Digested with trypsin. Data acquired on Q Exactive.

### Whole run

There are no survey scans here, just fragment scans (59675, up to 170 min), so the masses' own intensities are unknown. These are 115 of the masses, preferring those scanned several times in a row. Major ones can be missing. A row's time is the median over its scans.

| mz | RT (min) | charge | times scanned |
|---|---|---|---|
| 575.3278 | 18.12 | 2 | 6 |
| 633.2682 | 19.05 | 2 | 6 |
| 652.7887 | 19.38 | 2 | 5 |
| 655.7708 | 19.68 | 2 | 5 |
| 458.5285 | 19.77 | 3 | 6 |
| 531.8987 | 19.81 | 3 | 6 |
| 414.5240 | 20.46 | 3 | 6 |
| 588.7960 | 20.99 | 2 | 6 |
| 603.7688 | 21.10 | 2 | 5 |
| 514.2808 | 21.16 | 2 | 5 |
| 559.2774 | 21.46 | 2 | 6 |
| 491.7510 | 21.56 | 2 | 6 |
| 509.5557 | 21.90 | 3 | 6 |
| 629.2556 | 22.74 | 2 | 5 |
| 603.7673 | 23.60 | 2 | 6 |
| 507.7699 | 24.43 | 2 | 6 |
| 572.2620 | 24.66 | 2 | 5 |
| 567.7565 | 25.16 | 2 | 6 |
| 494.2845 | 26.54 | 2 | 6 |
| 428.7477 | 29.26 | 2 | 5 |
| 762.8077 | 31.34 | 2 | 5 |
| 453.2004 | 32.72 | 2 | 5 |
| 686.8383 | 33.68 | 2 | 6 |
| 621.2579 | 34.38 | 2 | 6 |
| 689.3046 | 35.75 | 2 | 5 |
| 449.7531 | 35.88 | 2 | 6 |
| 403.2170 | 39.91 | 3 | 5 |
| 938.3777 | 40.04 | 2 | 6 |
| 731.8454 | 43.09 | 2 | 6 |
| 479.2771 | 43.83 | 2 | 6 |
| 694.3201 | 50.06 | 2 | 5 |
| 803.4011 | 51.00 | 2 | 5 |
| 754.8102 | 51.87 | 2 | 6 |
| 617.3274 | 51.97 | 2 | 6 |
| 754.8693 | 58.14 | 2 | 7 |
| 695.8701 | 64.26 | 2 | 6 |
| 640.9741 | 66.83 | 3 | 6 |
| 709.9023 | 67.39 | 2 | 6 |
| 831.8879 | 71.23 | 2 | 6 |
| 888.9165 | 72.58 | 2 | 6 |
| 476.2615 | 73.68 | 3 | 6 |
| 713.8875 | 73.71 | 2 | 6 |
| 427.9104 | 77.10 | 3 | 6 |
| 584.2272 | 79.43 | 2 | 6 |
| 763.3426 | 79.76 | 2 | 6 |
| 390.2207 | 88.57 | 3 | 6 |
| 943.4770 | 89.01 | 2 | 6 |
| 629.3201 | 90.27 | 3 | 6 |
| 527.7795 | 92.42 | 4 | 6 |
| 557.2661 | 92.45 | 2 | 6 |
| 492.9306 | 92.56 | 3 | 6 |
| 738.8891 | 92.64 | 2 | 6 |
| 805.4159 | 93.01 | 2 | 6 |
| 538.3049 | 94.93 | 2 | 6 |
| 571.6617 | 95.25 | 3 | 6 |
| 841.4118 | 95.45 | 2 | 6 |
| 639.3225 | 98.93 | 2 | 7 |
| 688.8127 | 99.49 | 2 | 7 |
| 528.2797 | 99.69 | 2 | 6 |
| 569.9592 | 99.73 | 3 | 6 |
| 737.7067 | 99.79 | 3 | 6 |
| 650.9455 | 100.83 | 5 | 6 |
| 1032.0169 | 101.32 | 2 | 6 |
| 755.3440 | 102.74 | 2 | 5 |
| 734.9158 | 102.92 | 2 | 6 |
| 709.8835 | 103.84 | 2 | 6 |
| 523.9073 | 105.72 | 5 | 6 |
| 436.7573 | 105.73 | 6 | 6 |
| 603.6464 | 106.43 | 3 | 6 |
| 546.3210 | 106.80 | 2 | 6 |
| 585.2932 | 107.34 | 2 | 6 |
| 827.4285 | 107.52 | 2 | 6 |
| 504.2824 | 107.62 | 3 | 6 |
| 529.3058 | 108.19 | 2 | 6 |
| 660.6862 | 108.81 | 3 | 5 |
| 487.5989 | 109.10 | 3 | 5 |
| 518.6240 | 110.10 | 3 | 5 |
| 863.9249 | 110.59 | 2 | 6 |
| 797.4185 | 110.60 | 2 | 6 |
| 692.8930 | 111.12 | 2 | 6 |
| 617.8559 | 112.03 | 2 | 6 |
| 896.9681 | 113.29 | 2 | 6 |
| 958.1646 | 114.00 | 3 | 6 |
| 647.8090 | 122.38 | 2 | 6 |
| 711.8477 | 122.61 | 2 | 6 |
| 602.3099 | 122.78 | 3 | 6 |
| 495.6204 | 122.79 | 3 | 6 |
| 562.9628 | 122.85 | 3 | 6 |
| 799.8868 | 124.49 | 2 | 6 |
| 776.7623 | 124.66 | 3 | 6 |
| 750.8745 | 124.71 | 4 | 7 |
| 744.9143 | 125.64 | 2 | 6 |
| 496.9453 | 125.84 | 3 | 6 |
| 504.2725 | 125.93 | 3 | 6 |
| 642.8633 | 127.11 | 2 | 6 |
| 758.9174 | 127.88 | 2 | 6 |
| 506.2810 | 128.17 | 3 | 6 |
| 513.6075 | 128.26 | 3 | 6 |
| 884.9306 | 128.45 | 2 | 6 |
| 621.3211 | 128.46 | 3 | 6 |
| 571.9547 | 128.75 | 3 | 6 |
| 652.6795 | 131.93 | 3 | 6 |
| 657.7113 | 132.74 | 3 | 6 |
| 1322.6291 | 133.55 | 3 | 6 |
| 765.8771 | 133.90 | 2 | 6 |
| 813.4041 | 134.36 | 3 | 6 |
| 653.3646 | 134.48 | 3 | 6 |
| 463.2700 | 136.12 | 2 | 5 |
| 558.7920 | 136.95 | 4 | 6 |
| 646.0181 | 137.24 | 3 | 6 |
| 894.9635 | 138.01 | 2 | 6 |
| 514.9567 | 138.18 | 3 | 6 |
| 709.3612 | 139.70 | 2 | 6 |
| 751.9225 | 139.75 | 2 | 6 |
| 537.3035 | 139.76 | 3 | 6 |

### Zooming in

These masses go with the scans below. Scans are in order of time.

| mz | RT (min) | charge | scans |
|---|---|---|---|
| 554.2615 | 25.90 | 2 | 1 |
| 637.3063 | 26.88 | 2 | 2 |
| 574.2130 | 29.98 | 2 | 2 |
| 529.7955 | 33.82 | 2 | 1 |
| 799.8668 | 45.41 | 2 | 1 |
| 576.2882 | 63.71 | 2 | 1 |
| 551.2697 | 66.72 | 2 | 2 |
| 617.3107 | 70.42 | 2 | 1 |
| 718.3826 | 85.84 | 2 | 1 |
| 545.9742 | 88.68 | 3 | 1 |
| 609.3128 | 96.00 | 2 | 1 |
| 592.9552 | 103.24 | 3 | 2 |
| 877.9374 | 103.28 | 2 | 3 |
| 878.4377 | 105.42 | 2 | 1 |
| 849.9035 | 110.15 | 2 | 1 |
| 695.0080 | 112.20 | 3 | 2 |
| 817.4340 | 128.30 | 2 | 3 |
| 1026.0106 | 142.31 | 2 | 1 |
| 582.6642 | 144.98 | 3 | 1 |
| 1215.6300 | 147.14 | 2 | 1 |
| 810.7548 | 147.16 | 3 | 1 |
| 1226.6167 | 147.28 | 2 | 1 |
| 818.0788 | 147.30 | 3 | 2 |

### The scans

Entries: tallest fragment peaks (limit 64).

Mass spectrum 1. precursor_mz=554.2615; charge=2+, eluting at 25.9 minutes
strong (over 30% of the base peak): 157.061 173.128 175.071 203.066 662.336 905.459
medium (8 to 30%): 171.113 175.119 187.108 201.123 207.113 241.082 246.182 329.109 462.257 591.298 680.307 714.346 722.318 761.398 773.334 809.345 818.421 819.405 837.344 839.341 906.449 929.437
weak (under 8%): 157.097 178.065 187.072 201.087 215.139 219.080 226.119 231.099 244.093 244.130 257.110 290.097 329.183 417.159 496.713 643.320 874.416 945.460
Sequence: SDSGVAESEVK, 0.99
Assignments: {"y6": 662.336, "b2": 203.066, "y9": 905.459, "a2": 175.071, "y4": 462.257, "b4-H2O": 329.109, "y8": 818.421, "y2": 246.182, "internal VA": 171.113, "y5": 591.298, "y7": 761.398, "internal AESE": 417.159, "internal SGV": 244.130, "internal SGV-H2O": 226.119, "b3": 290.097, "internal AE": 201.087, "internal GV": 157.097}

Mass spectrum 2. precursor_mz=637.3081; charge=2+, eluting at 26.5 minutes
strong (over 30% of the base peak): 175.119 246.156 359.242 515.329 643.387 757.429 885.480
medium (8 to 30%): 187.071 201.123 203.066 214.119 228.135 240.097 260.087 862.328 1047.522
Sequence: SDGEQNQGVIAR, 0.99
Assignments: {"y5": 515.329, "y3": 359.242, "y7": 757.429, "y2": 246.156, "y8": 885.480, "y1": 175.119, "y6": 643.387, "b3": 260.087, "internal GE": 187.071, "b2": 203.066}

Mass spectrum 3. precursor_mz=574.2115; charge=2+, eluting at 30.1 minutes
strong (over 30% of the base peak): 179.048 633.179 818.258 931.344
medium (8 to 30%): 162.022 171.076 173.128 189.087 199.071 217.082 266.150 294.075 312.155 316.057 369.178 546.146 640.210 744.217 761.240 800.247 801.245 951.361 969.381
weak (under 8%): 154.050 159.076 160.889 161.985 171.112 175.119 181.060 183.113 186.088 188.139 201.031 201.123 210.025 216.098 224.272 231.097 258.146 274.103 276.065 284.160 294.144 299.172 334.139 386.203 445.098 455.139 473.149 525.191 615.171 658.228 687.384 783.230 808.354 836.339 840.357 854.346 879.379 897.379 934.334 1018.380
Sequence: ESLGQSTEDC(cam) plus a sodium ion in place of a proton (+21.982 Da), site not determined, 0.90
Assignments: {"y7": 818.258, "y5": 633.179, "y8": 931.344, "y1": 179.048, "b2-H2O": 199.071, "b2": 217.082, "b9-H2O": 951.361, "b3-H2O": 312.155, "a2": 189.087, "y2": 294.075, "y6": 761.240, "b9": 969.381, "internal SL-CO": 173.128, "y4": 546.146, "y6-NH3": 744.217, "b4-H2O": 369.178, "y7-H2O": 800.247, "y9": 1018.380, "y3": 445.098, "b8-H2O": 836.339, "y5-H2O": 615.171, "internal SL": 201.123, "b8": 854.346, "internal SLGQ": 386.203, "internal STE(na)D": 455.139, "internal LGQ": 299.172, "internal LG": 171.112, "internal GQ": 186.088, "internal QS": 216.098, "internal SLG": 258.146, "y2-H2O": 276.065, "internal SL-H2O": 183.113}

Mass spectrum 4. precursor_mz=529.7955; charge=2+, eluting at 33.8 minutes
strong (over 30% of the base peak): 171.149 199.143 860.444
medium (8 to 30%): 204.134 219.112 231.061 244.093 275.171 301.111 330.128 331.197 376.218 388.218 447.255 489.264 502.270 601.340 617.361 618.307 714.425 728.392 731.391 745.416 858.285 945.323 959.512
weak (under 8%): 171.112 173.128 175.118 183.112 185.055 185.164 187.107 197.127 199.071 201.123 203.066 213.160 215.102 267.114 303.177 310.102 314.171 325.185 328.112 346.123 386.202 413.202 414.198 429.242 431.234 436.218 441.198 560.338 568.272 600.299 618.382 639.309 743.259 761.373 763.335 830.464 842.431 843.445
Sequence: VVDQGLATAGK, 0.99
Assignments: {"a2": 171.149, "y9": 860.444, "b2": 199.143, "y7": 617.361, "y4": 376.218, "y5": 447.255, "y3": 275.171, "y8-NH3": 728.392, "internal DQ": 244.093, "y2": 204.134, "internal DQG": 301.111, "y8": 745.416, "y10": 959.512, "b3": 314.171, "y6": 560.338, "internal DQGL": 414.198, "internal GL": 171.112, "y5-H2O": 429.242, "y9-H2O": 842.431, "internal VD": 215.102, "y2-NH3": 187.107}

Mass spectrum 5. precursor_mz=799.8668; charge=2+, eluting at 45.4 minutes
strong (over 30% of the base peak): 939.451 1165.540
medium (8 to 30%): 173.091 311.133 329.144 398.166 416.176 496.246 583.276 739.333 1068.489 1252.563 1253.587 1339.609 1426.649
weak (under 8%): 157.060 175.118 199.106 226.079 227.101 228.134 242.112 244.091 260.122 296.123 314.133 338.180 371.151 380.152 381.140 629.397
Sequence: TASSSPESINEGTYR, 0.99
Assignments: {"y10": 1165.540, "y8": 939.451, "y10 2+": 583.276, "y6": 739.333, "b2": 173.091, "y11": 1252.563, "y12": 1339.609, "y13": 1426.649, "y9": 1068.489, "b4-H2O": 329.144, "b5-H2O": 416.176, "y4": 496.246, "b3-H2O": 242.112, "internal NE": 244.091, "y1": 175.118, "internal PE": 227.101, "b3": 260.122, "internal SPE": 314.133, "internal PE-CO": 199.106, "internal SPE-H2O": 296.123, "y2": 338.180, "internal IN": 228.134, "internal NE-H2O": 226.079}

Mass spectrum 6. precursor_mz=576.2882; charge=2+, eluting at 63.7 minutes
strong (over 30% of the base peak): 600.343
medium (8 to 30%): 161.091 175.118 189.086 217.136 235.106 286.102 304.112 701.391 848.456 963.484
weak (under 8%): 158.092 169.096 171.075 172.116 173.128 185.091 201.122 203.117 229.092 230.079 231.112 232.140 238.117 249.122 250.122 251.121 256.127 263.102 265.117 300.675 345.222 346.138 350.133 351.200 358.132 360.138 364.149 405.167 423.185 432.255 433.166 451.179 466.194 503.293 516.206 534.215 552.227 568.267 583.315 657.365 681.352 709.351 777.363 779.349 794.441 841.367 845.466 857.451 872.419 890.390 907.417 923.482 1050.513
Sequence: TSDFTPASIGR, 0.99
Assignments: {"y6": 600.343, "y7": 701.391, "b3": 304.112, "y9": 963.484, "b3-H2O": 286.102, "y8": 848.456, "a2": 161.091, "b2": 189.086, "internal DF-CO": 235.106, "y1": 175.118, "b2-H2O": 171.075, "a4": 423.185, "y4": 432.255, "y5": 503.293, "internal FT": 249.122, "internal DF": 263.102, "internal DFT": 364.149, "y6 2+": 300.675, "y2": 232.140, "b4-H2O": 433.166, "internal DFT-H2O": 346.138, "y6-NH3": 583.315, "b4": 451.179, "internal PAS": 256.127, "y10": 1050.513, "internal SI": 201.122, "b5-H2O": 534.215, "y7 2+": 351.200, "y3": 345.222, "internal FT-H2O": 231.112, "b5": 552.227, "y1-NH3": 158.092, "internal SDF": 350.133, "internal SI-CO": 173.128, "internal PA": 169.096, "internal PAS-H2O": 238.117}

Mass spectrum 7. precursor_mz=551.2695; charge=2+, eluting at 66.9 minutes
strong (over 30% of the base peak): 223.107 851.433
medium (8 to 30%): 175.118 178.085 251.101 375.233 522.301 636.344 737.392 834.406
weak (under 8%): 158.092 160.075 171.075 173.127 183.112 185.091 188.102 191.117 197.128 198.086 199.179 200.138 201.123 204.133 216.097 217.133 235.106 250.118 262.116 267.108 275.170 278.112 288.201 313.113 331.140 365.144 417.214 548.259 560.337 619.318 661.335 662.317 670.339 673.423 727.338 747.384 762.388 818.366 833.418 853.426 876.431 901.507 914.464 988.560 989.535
Sequence: SYNTNFSIR, 0.99
Assignments: {"a2": 223.107, "y7": 851.433, "y6": 737.392, "y5": 636.344, "y7-NH3": 834.406, "y4": 522.301, "y1": 175.118, "b2": 251.101, "y3": 375.233, "internal NT": 216.097, "y7-H2O": 833.418, "y2": 288.201, "internal SI-CO": 173.127, "internal SI": 201.123, "internal NT-H2O": 198.086, "internal YN": 278.112, "internal SI-H2O": 183.112, "internal NT-CO": 188.102, "y7-H2O 2+": 417.214, "y5-NH3": 619.318, "y1-NH3": 158.092, "b3": 365.144, "internal FS": 235.106, "internal YN-CO": 250.118, "internal NF": 262.116}

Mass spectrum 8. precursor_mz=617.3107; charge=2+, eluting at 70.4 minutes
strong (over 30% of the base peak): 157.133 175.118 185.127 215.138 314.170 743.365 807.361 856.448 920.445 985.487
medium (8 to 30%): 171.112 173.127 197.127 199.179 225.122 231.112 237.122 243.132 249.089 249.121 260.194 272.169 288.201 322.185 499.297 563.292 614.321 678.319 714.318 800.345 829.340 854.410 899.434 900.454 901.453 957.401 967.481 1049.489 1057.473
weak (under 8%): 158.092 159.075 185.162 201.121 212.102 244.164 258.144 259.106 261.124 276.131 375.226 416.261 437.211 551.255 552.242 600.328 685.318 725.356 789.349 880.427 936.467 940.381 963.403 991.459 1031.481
Sequence: ALEIEDM(ox)QLR, 0.99
Assignments: {"a2": 157.133, "b2": 185.127, "y6": 807.361, "y6-CH4SO": 743.365, "b3": 314.170, "y7": 920.445, "y1": 175.118, "y7-CH4SO": 856.448, "y8-CH4SO": 985.487, "internal LE-CO": 215.138, "y5": 678.319, "y8": 1049.489, "internal LE": 243.132, "y5-CH4SO": 614.321, "y4-CH4SO": 499.297, "b7-H2O": 800.345, "y4": 563.292, "y2": 288.201, "internal LE-H2O": 225.122, "y8-H2O": 1031.481, "y6-H2O": 789.349, "y3": 416.261, "y1-NH3": 158.092}

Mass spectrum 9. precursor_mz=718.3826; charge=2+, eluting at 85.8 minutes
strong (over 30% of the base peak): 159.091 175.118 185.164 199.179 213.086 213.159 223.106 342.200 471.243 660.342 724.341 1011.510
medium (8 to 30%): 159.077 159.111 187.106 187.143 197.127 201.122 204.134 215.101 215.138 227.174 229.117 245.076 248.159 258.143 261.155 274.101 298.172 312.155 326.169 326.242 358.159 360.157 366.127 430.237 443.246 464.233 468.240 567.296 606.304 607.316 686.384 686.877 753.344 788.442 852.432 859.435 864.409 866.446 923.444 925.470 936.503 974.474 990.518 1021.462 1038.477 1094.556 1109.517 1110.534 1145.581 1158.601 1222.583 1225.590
Sequence: LVLADGLM(ox)AASETK at M+1, 0.99
Assignments: {"b2": 213.159, "a2": 185.164, "y11": 1109.517, "y9": 923.444, "b3": 326.242, "y12": 1222.583, "y4": 464.233, "y10": 1038.477, "y6": 606.304, "y2": 248.159, "y10-CH4SO": 974.474, "y12-CH4SO": 1158.601, "y10-NH3": 1021.462, "y7": 753.344}

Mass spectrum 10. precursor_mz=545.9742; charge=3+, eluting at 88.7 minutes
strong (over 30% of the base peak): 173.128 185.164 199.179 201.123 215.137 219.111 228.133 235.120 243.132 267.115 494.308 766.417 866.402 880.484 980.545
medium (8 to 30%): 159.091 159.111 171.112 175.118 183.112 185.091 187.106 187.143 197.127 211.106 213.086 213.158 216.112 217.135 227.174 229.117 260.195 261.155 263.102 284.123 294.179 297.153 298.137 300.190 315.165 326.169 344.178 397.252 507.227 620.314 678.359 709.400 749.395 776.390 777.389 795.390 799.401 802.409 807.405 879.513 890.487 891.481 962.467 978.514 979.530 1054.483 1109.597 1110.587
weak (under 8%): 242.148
Sequence: VQSVLETIGNTPHIK, 0.99
Assignments: {"y7": 766.417, "y4": 494.308, "b2": 228.133, "y9": 980.545, "b2-NH3": 211.106, "y8": 879.513, "y2": 260.195, "b3-H2O": 297.153, "y6": 709.400, "b3": 315.165, "internal LET-H2O": 326.169, "y7-NH3": 749.395, "y10": 1109.597, "b3-NH3": 298.137, "internal LET": 344.178, "y3": 397.252, "internal SVL": 300.190}

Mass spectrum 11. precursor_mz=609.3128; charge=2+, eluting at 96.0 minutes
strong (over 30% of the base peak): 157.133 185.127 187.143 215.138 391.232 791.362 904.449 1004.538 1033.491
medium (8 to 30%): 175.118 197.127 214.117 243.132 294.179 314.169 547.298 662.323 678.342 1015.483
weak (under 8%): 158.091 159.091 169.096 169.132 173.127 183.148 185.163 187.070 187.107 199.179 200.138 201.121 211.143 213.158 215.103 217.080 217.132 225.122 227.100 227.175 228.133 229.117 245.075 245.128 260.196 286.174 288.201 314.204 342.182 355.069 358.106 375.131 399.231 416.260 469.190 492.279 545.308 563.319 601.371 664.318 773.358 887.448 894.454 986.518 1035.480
Against scan 8, the neutral mass is about 16.00 Da lighter. Shared peaks include that scan's b2, b3, y1, y2 and y3. Moved by the same mass: that scan's y4 to 547.298, y5 to 662.323, y6 to 791.362, y7 to 904.449, y8 to 1033.491.
Sequence: ALEIEDMQLR, 0.99
Assignments: {"a2": 157.133, "b2": 185.127, "y6": 791.362, "internal LE-CO": 215.138, "y7": 904.449, "y8": 1033.491, "y5": 662.323, "y4": 547.298, "b3": 314.169, "y1": 175.118, "internal LE": 243.132, "y8-H2O": 1015.483, "y2": 288.201, "y3": 416.260, "y6-H2O": 773.358, "internal LE-H2O": 225.122, "internal ED-CO": 217.080, "internal ED": 245.075, "y1-NH3": 158.091, "internal DMQ": 375.131, "a3": 286.174, "y3-NH3": 399.231}

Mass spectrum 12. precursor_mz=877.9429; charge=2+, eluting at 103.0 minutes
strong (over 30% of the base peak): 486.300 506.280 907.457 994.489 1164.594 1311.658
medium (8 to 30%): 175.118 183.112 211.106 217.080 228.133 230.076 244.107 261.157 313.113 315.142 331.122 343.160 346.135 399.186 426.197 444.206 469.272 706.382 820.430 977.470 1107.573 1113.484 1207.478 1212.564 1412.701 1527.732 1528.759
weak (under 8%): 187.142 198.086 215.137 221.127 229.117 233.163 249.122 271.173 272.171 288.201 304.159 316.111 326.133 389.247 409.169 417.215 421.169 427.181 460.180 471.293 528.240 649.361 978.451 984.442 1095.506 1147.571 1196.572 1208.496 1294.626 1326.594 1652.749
Sequence: LNDTFGLSSNGYPTIR, 0.99
Assignments: {"y11": 1164.594, "y9": 994.489, "y4": 486.300, "y12": 1311.658, "y8": 907.457, "b2": 228.133, "y1": 175.118, "y10": 1107.573, "b3": 343.160, "y13": 1412.701, "y7": 820.430, "y6": 706.382, "internal NDT-H2O": 313.113, "y14": 1527.732, "y4-NH3": 469.272, "b4": 444.206, "b4-H2O": 426.197, "internal DT": 217.080, "internal ND": 230.076, "b2-NH3": 211.106, "internal NDT": 331.122, "internal SSNG": 346.135, "y9-NH3": 977.470, "y2": 288.201, "internal DTFG": 421.169, "y5": 649.361, "internal TF": 249.122, "b4-NH3": 427.181, "y11-NH3": 1147.571, "internal TI": 215.137, "internal TI-CO": 187.142, "internal TF-CO": 221.127, "y12-NH3": 1294.626, "y3": 389.247, "b3-NH3": 326.133, "y2-NH3": 271.173}

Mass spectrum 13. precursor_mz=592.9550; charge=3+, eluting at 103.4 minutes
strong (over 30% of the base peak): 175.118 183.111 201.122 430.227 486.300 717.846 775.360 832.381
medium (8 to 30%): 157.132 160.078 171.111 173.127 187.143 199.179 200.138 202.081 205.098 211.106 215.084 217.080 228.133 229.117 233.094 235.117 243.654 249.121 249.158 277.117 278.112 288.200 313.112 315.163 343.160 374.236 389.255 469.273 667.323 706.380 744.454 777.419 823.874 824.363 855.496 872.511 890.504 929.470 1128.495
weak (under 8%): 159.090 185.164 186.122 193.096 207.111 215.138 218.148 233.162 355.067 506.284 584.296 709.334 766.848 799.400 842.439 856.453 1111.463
Sequence: none found

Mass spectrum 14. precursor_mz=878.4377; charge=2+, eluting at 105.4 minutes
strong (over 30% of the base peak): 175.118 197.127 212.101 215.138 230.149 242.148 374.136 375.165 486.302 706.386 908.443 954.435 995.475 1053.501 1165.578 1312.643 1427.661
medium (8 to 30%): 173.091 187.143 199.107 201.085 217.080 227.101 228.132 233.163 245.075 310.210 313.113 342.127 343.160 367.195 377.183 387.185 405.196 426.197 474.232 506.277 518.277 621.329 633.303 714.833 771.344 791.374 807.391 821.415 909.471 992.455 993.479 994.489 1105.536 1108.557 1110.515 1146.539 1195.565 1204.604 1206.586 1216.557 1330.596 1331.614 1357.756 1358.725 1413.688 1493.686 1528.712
Compared with scan 12, this peptide measures about 0.99 Da heavier. The peaks in common include scan 12's b2, b3, y1, y4 and y6. Moved by the same mass: scan 12's y7 to 821.415, y8 to 908.443, y9 to 995.475, y10 to 1108.557, y11 to 1165.578.
Sequence: LNDTFGLSSN(deam)GYPTIR, 0.90
Assignments: {"y9": 995.475, "y6": 706.386, "y11": 1165.578, "y4": 486.302, "y8": 908.443, "y12": 1312.643, "y1": 175.118, "b3": 343.160, "b2": 228.132, "y7": 821.415, "y10": 1108.557, "y13": 1413.688, "y14": 1528.712, "b4-H2O": 426.197}

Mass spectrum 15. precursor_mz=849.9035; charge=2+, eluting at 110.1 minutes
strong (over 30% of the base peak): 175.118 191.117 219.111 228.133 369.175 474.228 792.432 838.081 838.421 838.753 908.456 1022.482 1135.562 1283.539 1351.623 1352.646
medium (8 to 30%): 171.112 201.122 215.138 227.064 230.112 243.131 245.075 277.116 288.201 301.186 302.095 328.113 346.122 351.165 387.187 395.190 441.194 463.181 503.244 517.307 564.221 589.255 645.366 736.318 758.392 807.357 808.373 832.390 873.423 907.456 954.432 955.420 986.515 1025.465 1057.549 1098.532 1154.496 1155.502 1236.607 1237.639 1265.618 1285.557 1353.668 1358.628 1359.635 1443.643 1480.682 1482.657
Sequence: AFEDTIDDFQTQLR, 0.99
Assignments: {"y8": 1022.482, "a2": 191.117, "b2": 219.111, "y6": 792.432, "y1": 175.118, "b11": 1283.539, "y11": 1351.623, "y9": 1135.562, "y7": 907.456, "y10": 1236.607, "y12": 1480.682, "y4": 517.307, "internal EDT-H2O": 328.113, "y5": 645.366, "b4": 463.181, "b5": 564.221, "internal EDT": 346.122, "y2": 288.201}

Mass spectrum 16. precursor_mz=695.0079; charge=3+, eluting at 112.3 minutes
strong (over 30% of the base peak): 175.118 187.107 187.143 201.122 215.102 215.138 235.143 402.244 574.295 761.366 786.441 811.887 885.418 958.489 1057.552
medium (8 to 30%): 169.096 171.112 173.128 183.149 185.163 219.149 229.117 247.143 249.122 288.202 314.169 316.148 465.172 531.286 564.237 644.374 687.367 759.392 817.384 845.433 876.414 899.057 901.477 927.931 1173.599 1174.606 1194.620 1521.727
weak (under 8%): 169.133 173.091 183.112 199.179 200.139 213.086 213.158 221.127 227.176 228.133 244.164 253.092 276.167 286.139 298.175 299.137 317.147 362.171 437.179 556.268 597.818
Sequence: VDVFTPDDHVGDVIGDLNR, 0.99
Assignments: {"y9": 958.489, "b2": 215.102, "y14 2+": 761.366, "y1": 175.118, "y10": 1057.552, "y3": 402.244, "y5": 574.295, "internal DL-CO": 201.122, "y7": 786.441, "y15 2+": 811.887, "a2": 187.107, "y16 2+": 885.418, "b3": 314.169, "y6": 687.367, "internal VI-CO": 185.163, "internal PDDHV": 564.237, "internal FT": 249.122, "internal VF": 247.143, "internal IG": 171.112, "internal VF-CO": 219.149, "y8": 901.477, "y14": 1521.727, "internal DL": 229.117, "y11": 1194.620, "internal PDDH": 465.172, "y16-H2O 2+": 876.414, "internal DH": 253.092, "internal LN": 228.133, "y11 2+": 597.818, "internal PD": 213.086, "internal DVF": 362.171, "internal IGD": 286.139, "internal FT-CO": 221.127, "internal LN-CO": 200.139, "internal VI": 213.158}

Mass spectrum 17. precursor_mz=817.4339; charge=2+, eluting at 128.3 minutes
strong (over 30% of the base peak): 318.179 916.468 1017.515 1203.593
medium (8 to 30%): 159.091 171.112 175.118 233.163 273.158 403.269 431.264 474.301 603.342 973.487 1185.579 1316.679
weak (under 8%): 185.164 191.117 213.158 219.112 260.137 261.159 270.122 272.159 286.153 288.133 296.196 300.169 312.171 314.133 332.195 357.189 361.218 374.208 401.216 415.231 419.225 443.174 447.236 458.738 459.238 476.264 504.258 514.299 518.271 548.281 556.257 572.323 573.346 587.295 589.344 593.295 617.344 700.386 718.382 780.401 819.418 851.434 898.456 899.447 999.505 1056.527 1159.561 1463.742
Sequence: VAFIWTPTDELSVR, 0.99
Assignments: {"y8": 916.468, "y10": 1203.593, "b3": 318.179, "y9": 1017.515, "b2": 171.112, "y5": 603.342, "internal FI-CO": 233.163, "y11": 1316.679, "a4": 403.269, "immonium W": 159.091, "y1": 175.118, "y10-H2O": 1185.579, "b4": 431.264, "y4": 474.301, "internal AFI": 332.195, "b3-H2O": 300.169, "internal FI": 261.159, "internal AF": 219.112, "b6": 718.382, "y7": 819.418, "internal WT": 288.133, "b5": 617.344, "internal IWT": 401.216, "y3": 361.218, "internal AFIW": 518.271, "y8 2+": 458.738, "y8-NH3": 899.447, "internal PTDE": 443.174, "y12": 1463.742, "y8-H2O": 898.456, "internal PTDEL": 556.257, "internal WT-CO": 260.137, "internal FIW": 447.236, "internal FIWT": 548.281, "a5": 589.344, "y9-H2O": 999.505, "internal PTD": 314.133, "internal AF-CO": 191.117, "y10-H2O 2+": 593.295, "internal WT-H2O": 270.122}

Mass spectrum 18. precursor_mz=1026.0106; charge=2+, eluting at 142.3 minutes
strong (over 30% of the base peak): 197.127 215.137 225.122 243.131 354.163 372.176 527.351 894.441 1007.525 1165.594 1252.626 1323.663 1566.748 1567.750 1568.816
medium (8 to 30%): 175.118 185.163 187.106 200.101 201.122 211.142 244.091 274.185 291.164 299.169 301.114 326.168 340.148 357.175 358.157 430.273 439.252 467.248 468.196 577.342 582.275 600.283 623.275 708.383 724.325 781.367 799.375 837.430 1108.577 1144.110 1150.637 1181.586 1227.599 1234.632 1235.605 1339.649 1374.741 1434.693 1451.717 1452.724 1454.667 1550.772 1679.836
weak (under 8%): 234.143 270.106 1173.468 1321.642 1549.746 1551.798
Sequence: EIELDQASGTLGEMFGVVR, 0.99
Assignments: {"y12": 1252.626, "y13": 1323.663, "y8": 894.441, "a2": 215.137, "y11": 1165.594, "y15 iso1": 1567.750, "b3": 372.176, "b3-H2O": 354.163, "b2": 243.131, "b2-H2O": 225.122, "y15": 1566.748, "y9": 1007.525, "y1": 175.118, "y14 iso1": 1452.724, "y6": 708.383, "y14": 1451.717, "y4": 430.273, "internal ELD-H2O": 340.148, "internal ELD": 358.157, "y14-NH3": 1434.693, "y2": 274.185, "y5": 577.342, "internal DQ": 244.091, "internal QA": 200.101, "y10": 1108.577, "internal LDQ": 357.175, "y16": 1679.836, "b4-H2O": 467.248, "b7-H2O": 781.367, "b5-H2O": 582.275, "b7": 799.375, "y7": 837.430, "y12-NH3": 1235.605, "b5": 600.283}

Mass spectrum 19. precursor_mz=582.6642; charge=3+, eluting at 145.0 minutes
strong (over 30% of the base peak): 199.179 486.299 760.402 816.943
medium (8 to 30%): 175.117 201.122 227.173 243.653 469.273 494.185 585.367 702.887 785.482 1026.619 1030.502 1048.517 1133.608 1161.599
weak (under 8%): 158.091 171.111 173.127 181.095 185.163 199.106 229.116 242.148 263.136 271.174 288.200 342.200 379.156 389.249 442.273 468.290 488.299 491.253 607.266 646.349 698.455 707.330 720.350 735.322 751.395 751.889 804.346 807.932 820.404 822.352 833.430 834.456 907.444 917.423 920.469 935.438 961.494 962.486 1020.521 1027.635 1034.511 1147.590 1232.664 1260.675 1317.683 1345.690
Sequence: ILDLQDLQSLVPTLR with a sodium ion in place of a proton (+21.982 Da) (unlocalised), 0.90
Assignments: {"y4": 486.299, "y13 2+": 760.402, "a2": 199.179, "y14 2+": 816.943, "y12 2+": 702.887, "y1": 175.117, "y5": 585.367, "b9": 1048.517, "b2": 227.173, "y7": 785.482, "y4 2+": 243.653, "b10": 1161.599, "y4-NH3": 469.273, "b9-H2O": 1030.502, "a10": 1133.608, "internal SL": 201.122, "y9": 1026.619, "internal DLQD(na)": 494.185, "b3": 342.200, "y3": 389.249, "b6": 720.350, "y6": 698.455, "a9": 1020.521, "y13-NH3 2+": 751.889, "b8": 961.494, "y11 2+": 646.349, "y2": 288.200, "y4-H2O": 468.290, "y2-NH3": 271.174, "y13-H2O 2+": 751.395, "internal LD": 229.116, "y1-NH3": 158.091, "internal PT": 199.106, "internal SL-CO": 173.127, "internal PT-CO": 171.111, "internal LQD(na)": 379.156, "b7": 833.430, "y14-H2O 2+": 807.932, "b11": 1260.675, "internal PT-H2O": 181.095, "internal LQ": 242.148}

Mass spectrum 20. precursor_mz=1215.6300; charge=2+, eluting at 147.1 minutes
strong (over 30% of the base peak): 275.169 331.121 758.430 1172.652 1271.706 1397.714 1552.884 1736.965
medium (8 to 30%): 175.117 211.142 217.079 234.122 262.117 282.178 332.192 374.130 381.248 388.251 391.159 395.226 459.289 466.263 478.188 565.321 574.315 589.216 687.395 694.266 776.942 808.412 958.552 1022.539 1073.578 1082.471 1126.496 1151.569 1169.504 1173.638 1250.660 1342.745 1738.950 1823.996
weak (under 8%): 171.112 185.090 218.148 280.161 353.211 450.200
Sequence: SENFESPSPLAVVDSIAIDAIGAK, 0.90
Assignments: {"y18": 1736.965, "y16": 1552.884, "y12": 1172.652, "b3": 331.121, "y13": 1271.706, "y8": 758.430, "y3": 275.169, "y11": 1073.578, "b4": 478.188, "y19": 1823.996, "y14": 1342.745, "y6": 574.315, "internal PSPLA": 466.263, "y5": 459.289, "internal NF": 262.117, "y7": 687.395, "y10": 958.552, "internal PSPL": 395.226, "b2": 217.079, "b5-H2O": 589.216, "y16 2+": 776.942, "y4": 388.251, "b6": 694.266, "internal PLA": 282.178, "internal ENF": 391.159, "internal PL": 211.142, "internal NF-CO": 234.122, "internal PLAV": 381.248, "y2": 218.148, "internal SP": 185.090, "internal AV": 171.112}

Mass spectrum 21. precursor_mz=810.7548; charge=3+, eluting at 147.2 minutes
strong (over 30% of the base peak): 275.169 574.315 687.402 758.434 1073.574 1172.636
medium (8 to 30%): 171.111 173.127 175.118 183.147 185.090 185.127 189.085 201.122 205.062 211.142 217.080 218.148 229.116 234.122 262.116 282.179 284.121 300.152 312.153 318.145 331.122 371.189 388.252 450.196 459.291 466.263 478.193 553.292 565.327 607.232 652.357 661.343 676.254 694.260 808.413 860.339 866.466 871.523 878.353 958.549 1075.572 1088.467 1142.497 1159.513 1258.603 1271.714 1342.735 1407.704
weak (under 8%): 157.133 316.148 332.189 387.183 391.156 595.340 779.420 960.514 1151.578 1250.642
The same neutral mass as scan 20, at another charge and at about the same time. Recurring here: that scan's y6, y7, y8, y10, y11, y12, y13 and y14.
Sequence: SENFESPSPLAVVDSIAIDAIGAK, 0.99
Assignments: {"y8": 758.434, "y11": 1073.574, "y3": 275.169, "y7": 687.402, "y12": 1172.636, "y6": 574.315, "b2": 217.080, "b3": 331.122, "y10": 958.549, "y5": 459.291, "internal PLA": 282.179, "b11": 1159.513, "y4": 388.252, "b4": 478.193, "internal PSPLAV": 565.327, "internal AID": 300.152, "internal NF-CO": 234.122, "b8-H2O": 860.339, "y9": 871.523, "internal AIDA": 371.189, "internal PL": 211.142, "b5": 607.232, "a4": 450.196, "internal PSPLA": 466.263, "a2": 189.085, "internal NF": 262.116, "b11-NH3": 1142.497, "b8": 878.353, "internal AV": 171.111, "internal LA": 185.127, "internal PL-CO": 183.147, "internal ID": 229.116, "internal SP": 185.090, "y13": 1271.714, "y2": 218.148, "b6": 694.260, "b6-H2O": 676.254, "y2-NH3": 201.122, "b10": 1088.467, "b12": 1258.603, "y14": 1342.735, "internal LA-CO": 157.133, "internal DSI": 316.148, "internal PLAVVD": 595.340, "internal ENF": 391.156, "internal DSIA": 387.183}

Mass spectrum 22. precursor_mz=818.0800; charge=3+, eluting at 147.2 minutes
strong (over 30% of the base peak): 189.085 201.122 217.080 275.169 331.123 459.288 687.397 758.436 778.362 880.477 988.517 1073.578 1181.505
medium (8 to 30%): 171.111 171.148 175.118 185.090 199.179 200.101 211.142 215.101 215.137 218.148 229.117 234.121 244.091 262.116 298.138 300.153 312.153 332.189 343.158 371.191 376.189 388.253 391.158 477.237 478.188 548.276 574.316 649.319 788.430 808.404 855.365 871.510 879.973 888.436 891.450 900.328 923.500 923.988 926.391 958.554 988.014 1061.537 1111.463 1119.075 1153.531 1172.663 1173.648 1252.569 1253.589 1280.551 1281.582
Sequence: no reliable match

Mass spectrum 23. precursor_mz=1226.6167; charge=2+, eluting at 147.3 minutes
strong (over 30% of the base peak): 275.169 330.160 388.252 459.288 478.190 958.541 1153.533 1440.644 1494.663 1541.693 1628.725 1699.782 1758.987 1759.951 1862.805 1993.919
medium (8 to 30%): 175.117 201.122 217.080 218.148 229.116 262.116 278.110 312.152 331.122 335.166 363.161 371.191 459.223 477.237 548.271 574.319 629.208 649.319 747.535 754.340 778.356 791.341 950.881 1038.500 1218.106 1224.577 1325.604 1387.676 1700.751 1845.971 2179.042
Sequence: SENFESPSPLAVVDSIAIDAIGAK and a sodium ion in place of a proton (+21.982 Da), position not fixed by the fragments, 0.40
Assignments: {"y3": 275.169, "y5": 459.288, "b14": 1494.663, "b19": 1993.919, "y10": 958.541, "b4": 478.190, "y4": 388.252, "b3": 331.122, "y2-NH3": 201.122, "y19": 1845.971, "b2": 217.080, "y2": 218.148, "internal AIDA": 371.191, "y6": 574.319}

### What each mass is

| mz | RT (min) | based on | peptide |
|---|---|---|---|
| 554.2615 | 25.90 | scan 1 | SDSGVAESEVK |
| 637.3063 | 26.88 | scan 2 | SDGEQNQGVIAR |
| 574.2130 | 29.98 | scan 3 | ESLGQSTEDC(cam), carrying a sodium ion in place of a proton (+21.982 Da) at an undetermined site |
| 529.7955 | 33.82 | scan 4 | VVDQGLATAGK |
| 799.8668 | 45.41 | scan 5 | TASSSPESINEGTYR |
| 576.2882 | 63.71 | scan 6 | TSDFTPASIGR |
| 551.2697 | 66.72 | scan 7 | SYNTNFSIR |
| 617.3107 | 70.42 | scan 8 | ALEIEDM(ox)QLR |
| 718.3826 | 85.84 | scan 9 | LVLADGLM(ox)AASETK at M+1 |
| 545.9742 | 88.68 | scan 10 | VQSVLETIGNTPHIK |
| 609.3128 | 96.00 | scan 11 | ALEIEDMQLR |
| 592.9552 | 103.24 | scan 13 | no label |
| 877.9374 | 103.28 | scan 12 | LNDTFGLSSNGYPTIR |
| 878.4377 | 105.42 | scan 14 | LNDTFGLSSN(deam)GYPTIR |
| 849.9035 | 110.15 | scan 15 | AFEDTIDDFQTQLR |
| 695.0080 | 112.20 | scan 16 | VDVFTPDDHVGDVIGDLNR |
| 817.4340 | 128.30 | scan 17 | VAFIWTPTDELSVR |
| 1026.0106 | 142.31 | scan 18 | EIELDQASGTLGEMFGVVR |
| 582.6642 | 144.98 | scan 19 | ILDLQDLQSLVPTLR + a sodium ion in place of a proton (+21.982 Da) (site open) |
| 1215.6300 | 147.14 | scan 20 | SENFESPSPLAVVDSIAIDAIGAK |
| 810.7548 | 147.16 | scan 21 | SENFESPSPLAVVDSIAIDAIGAK |
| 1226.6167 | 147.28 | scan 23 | SENFESPSPLAVVDSIAIDAIGAK and a sodium ion in place of a proton (+21.982 Da), position not fixed by the fragments (only a guess) |
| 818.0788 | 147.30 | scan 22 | no label |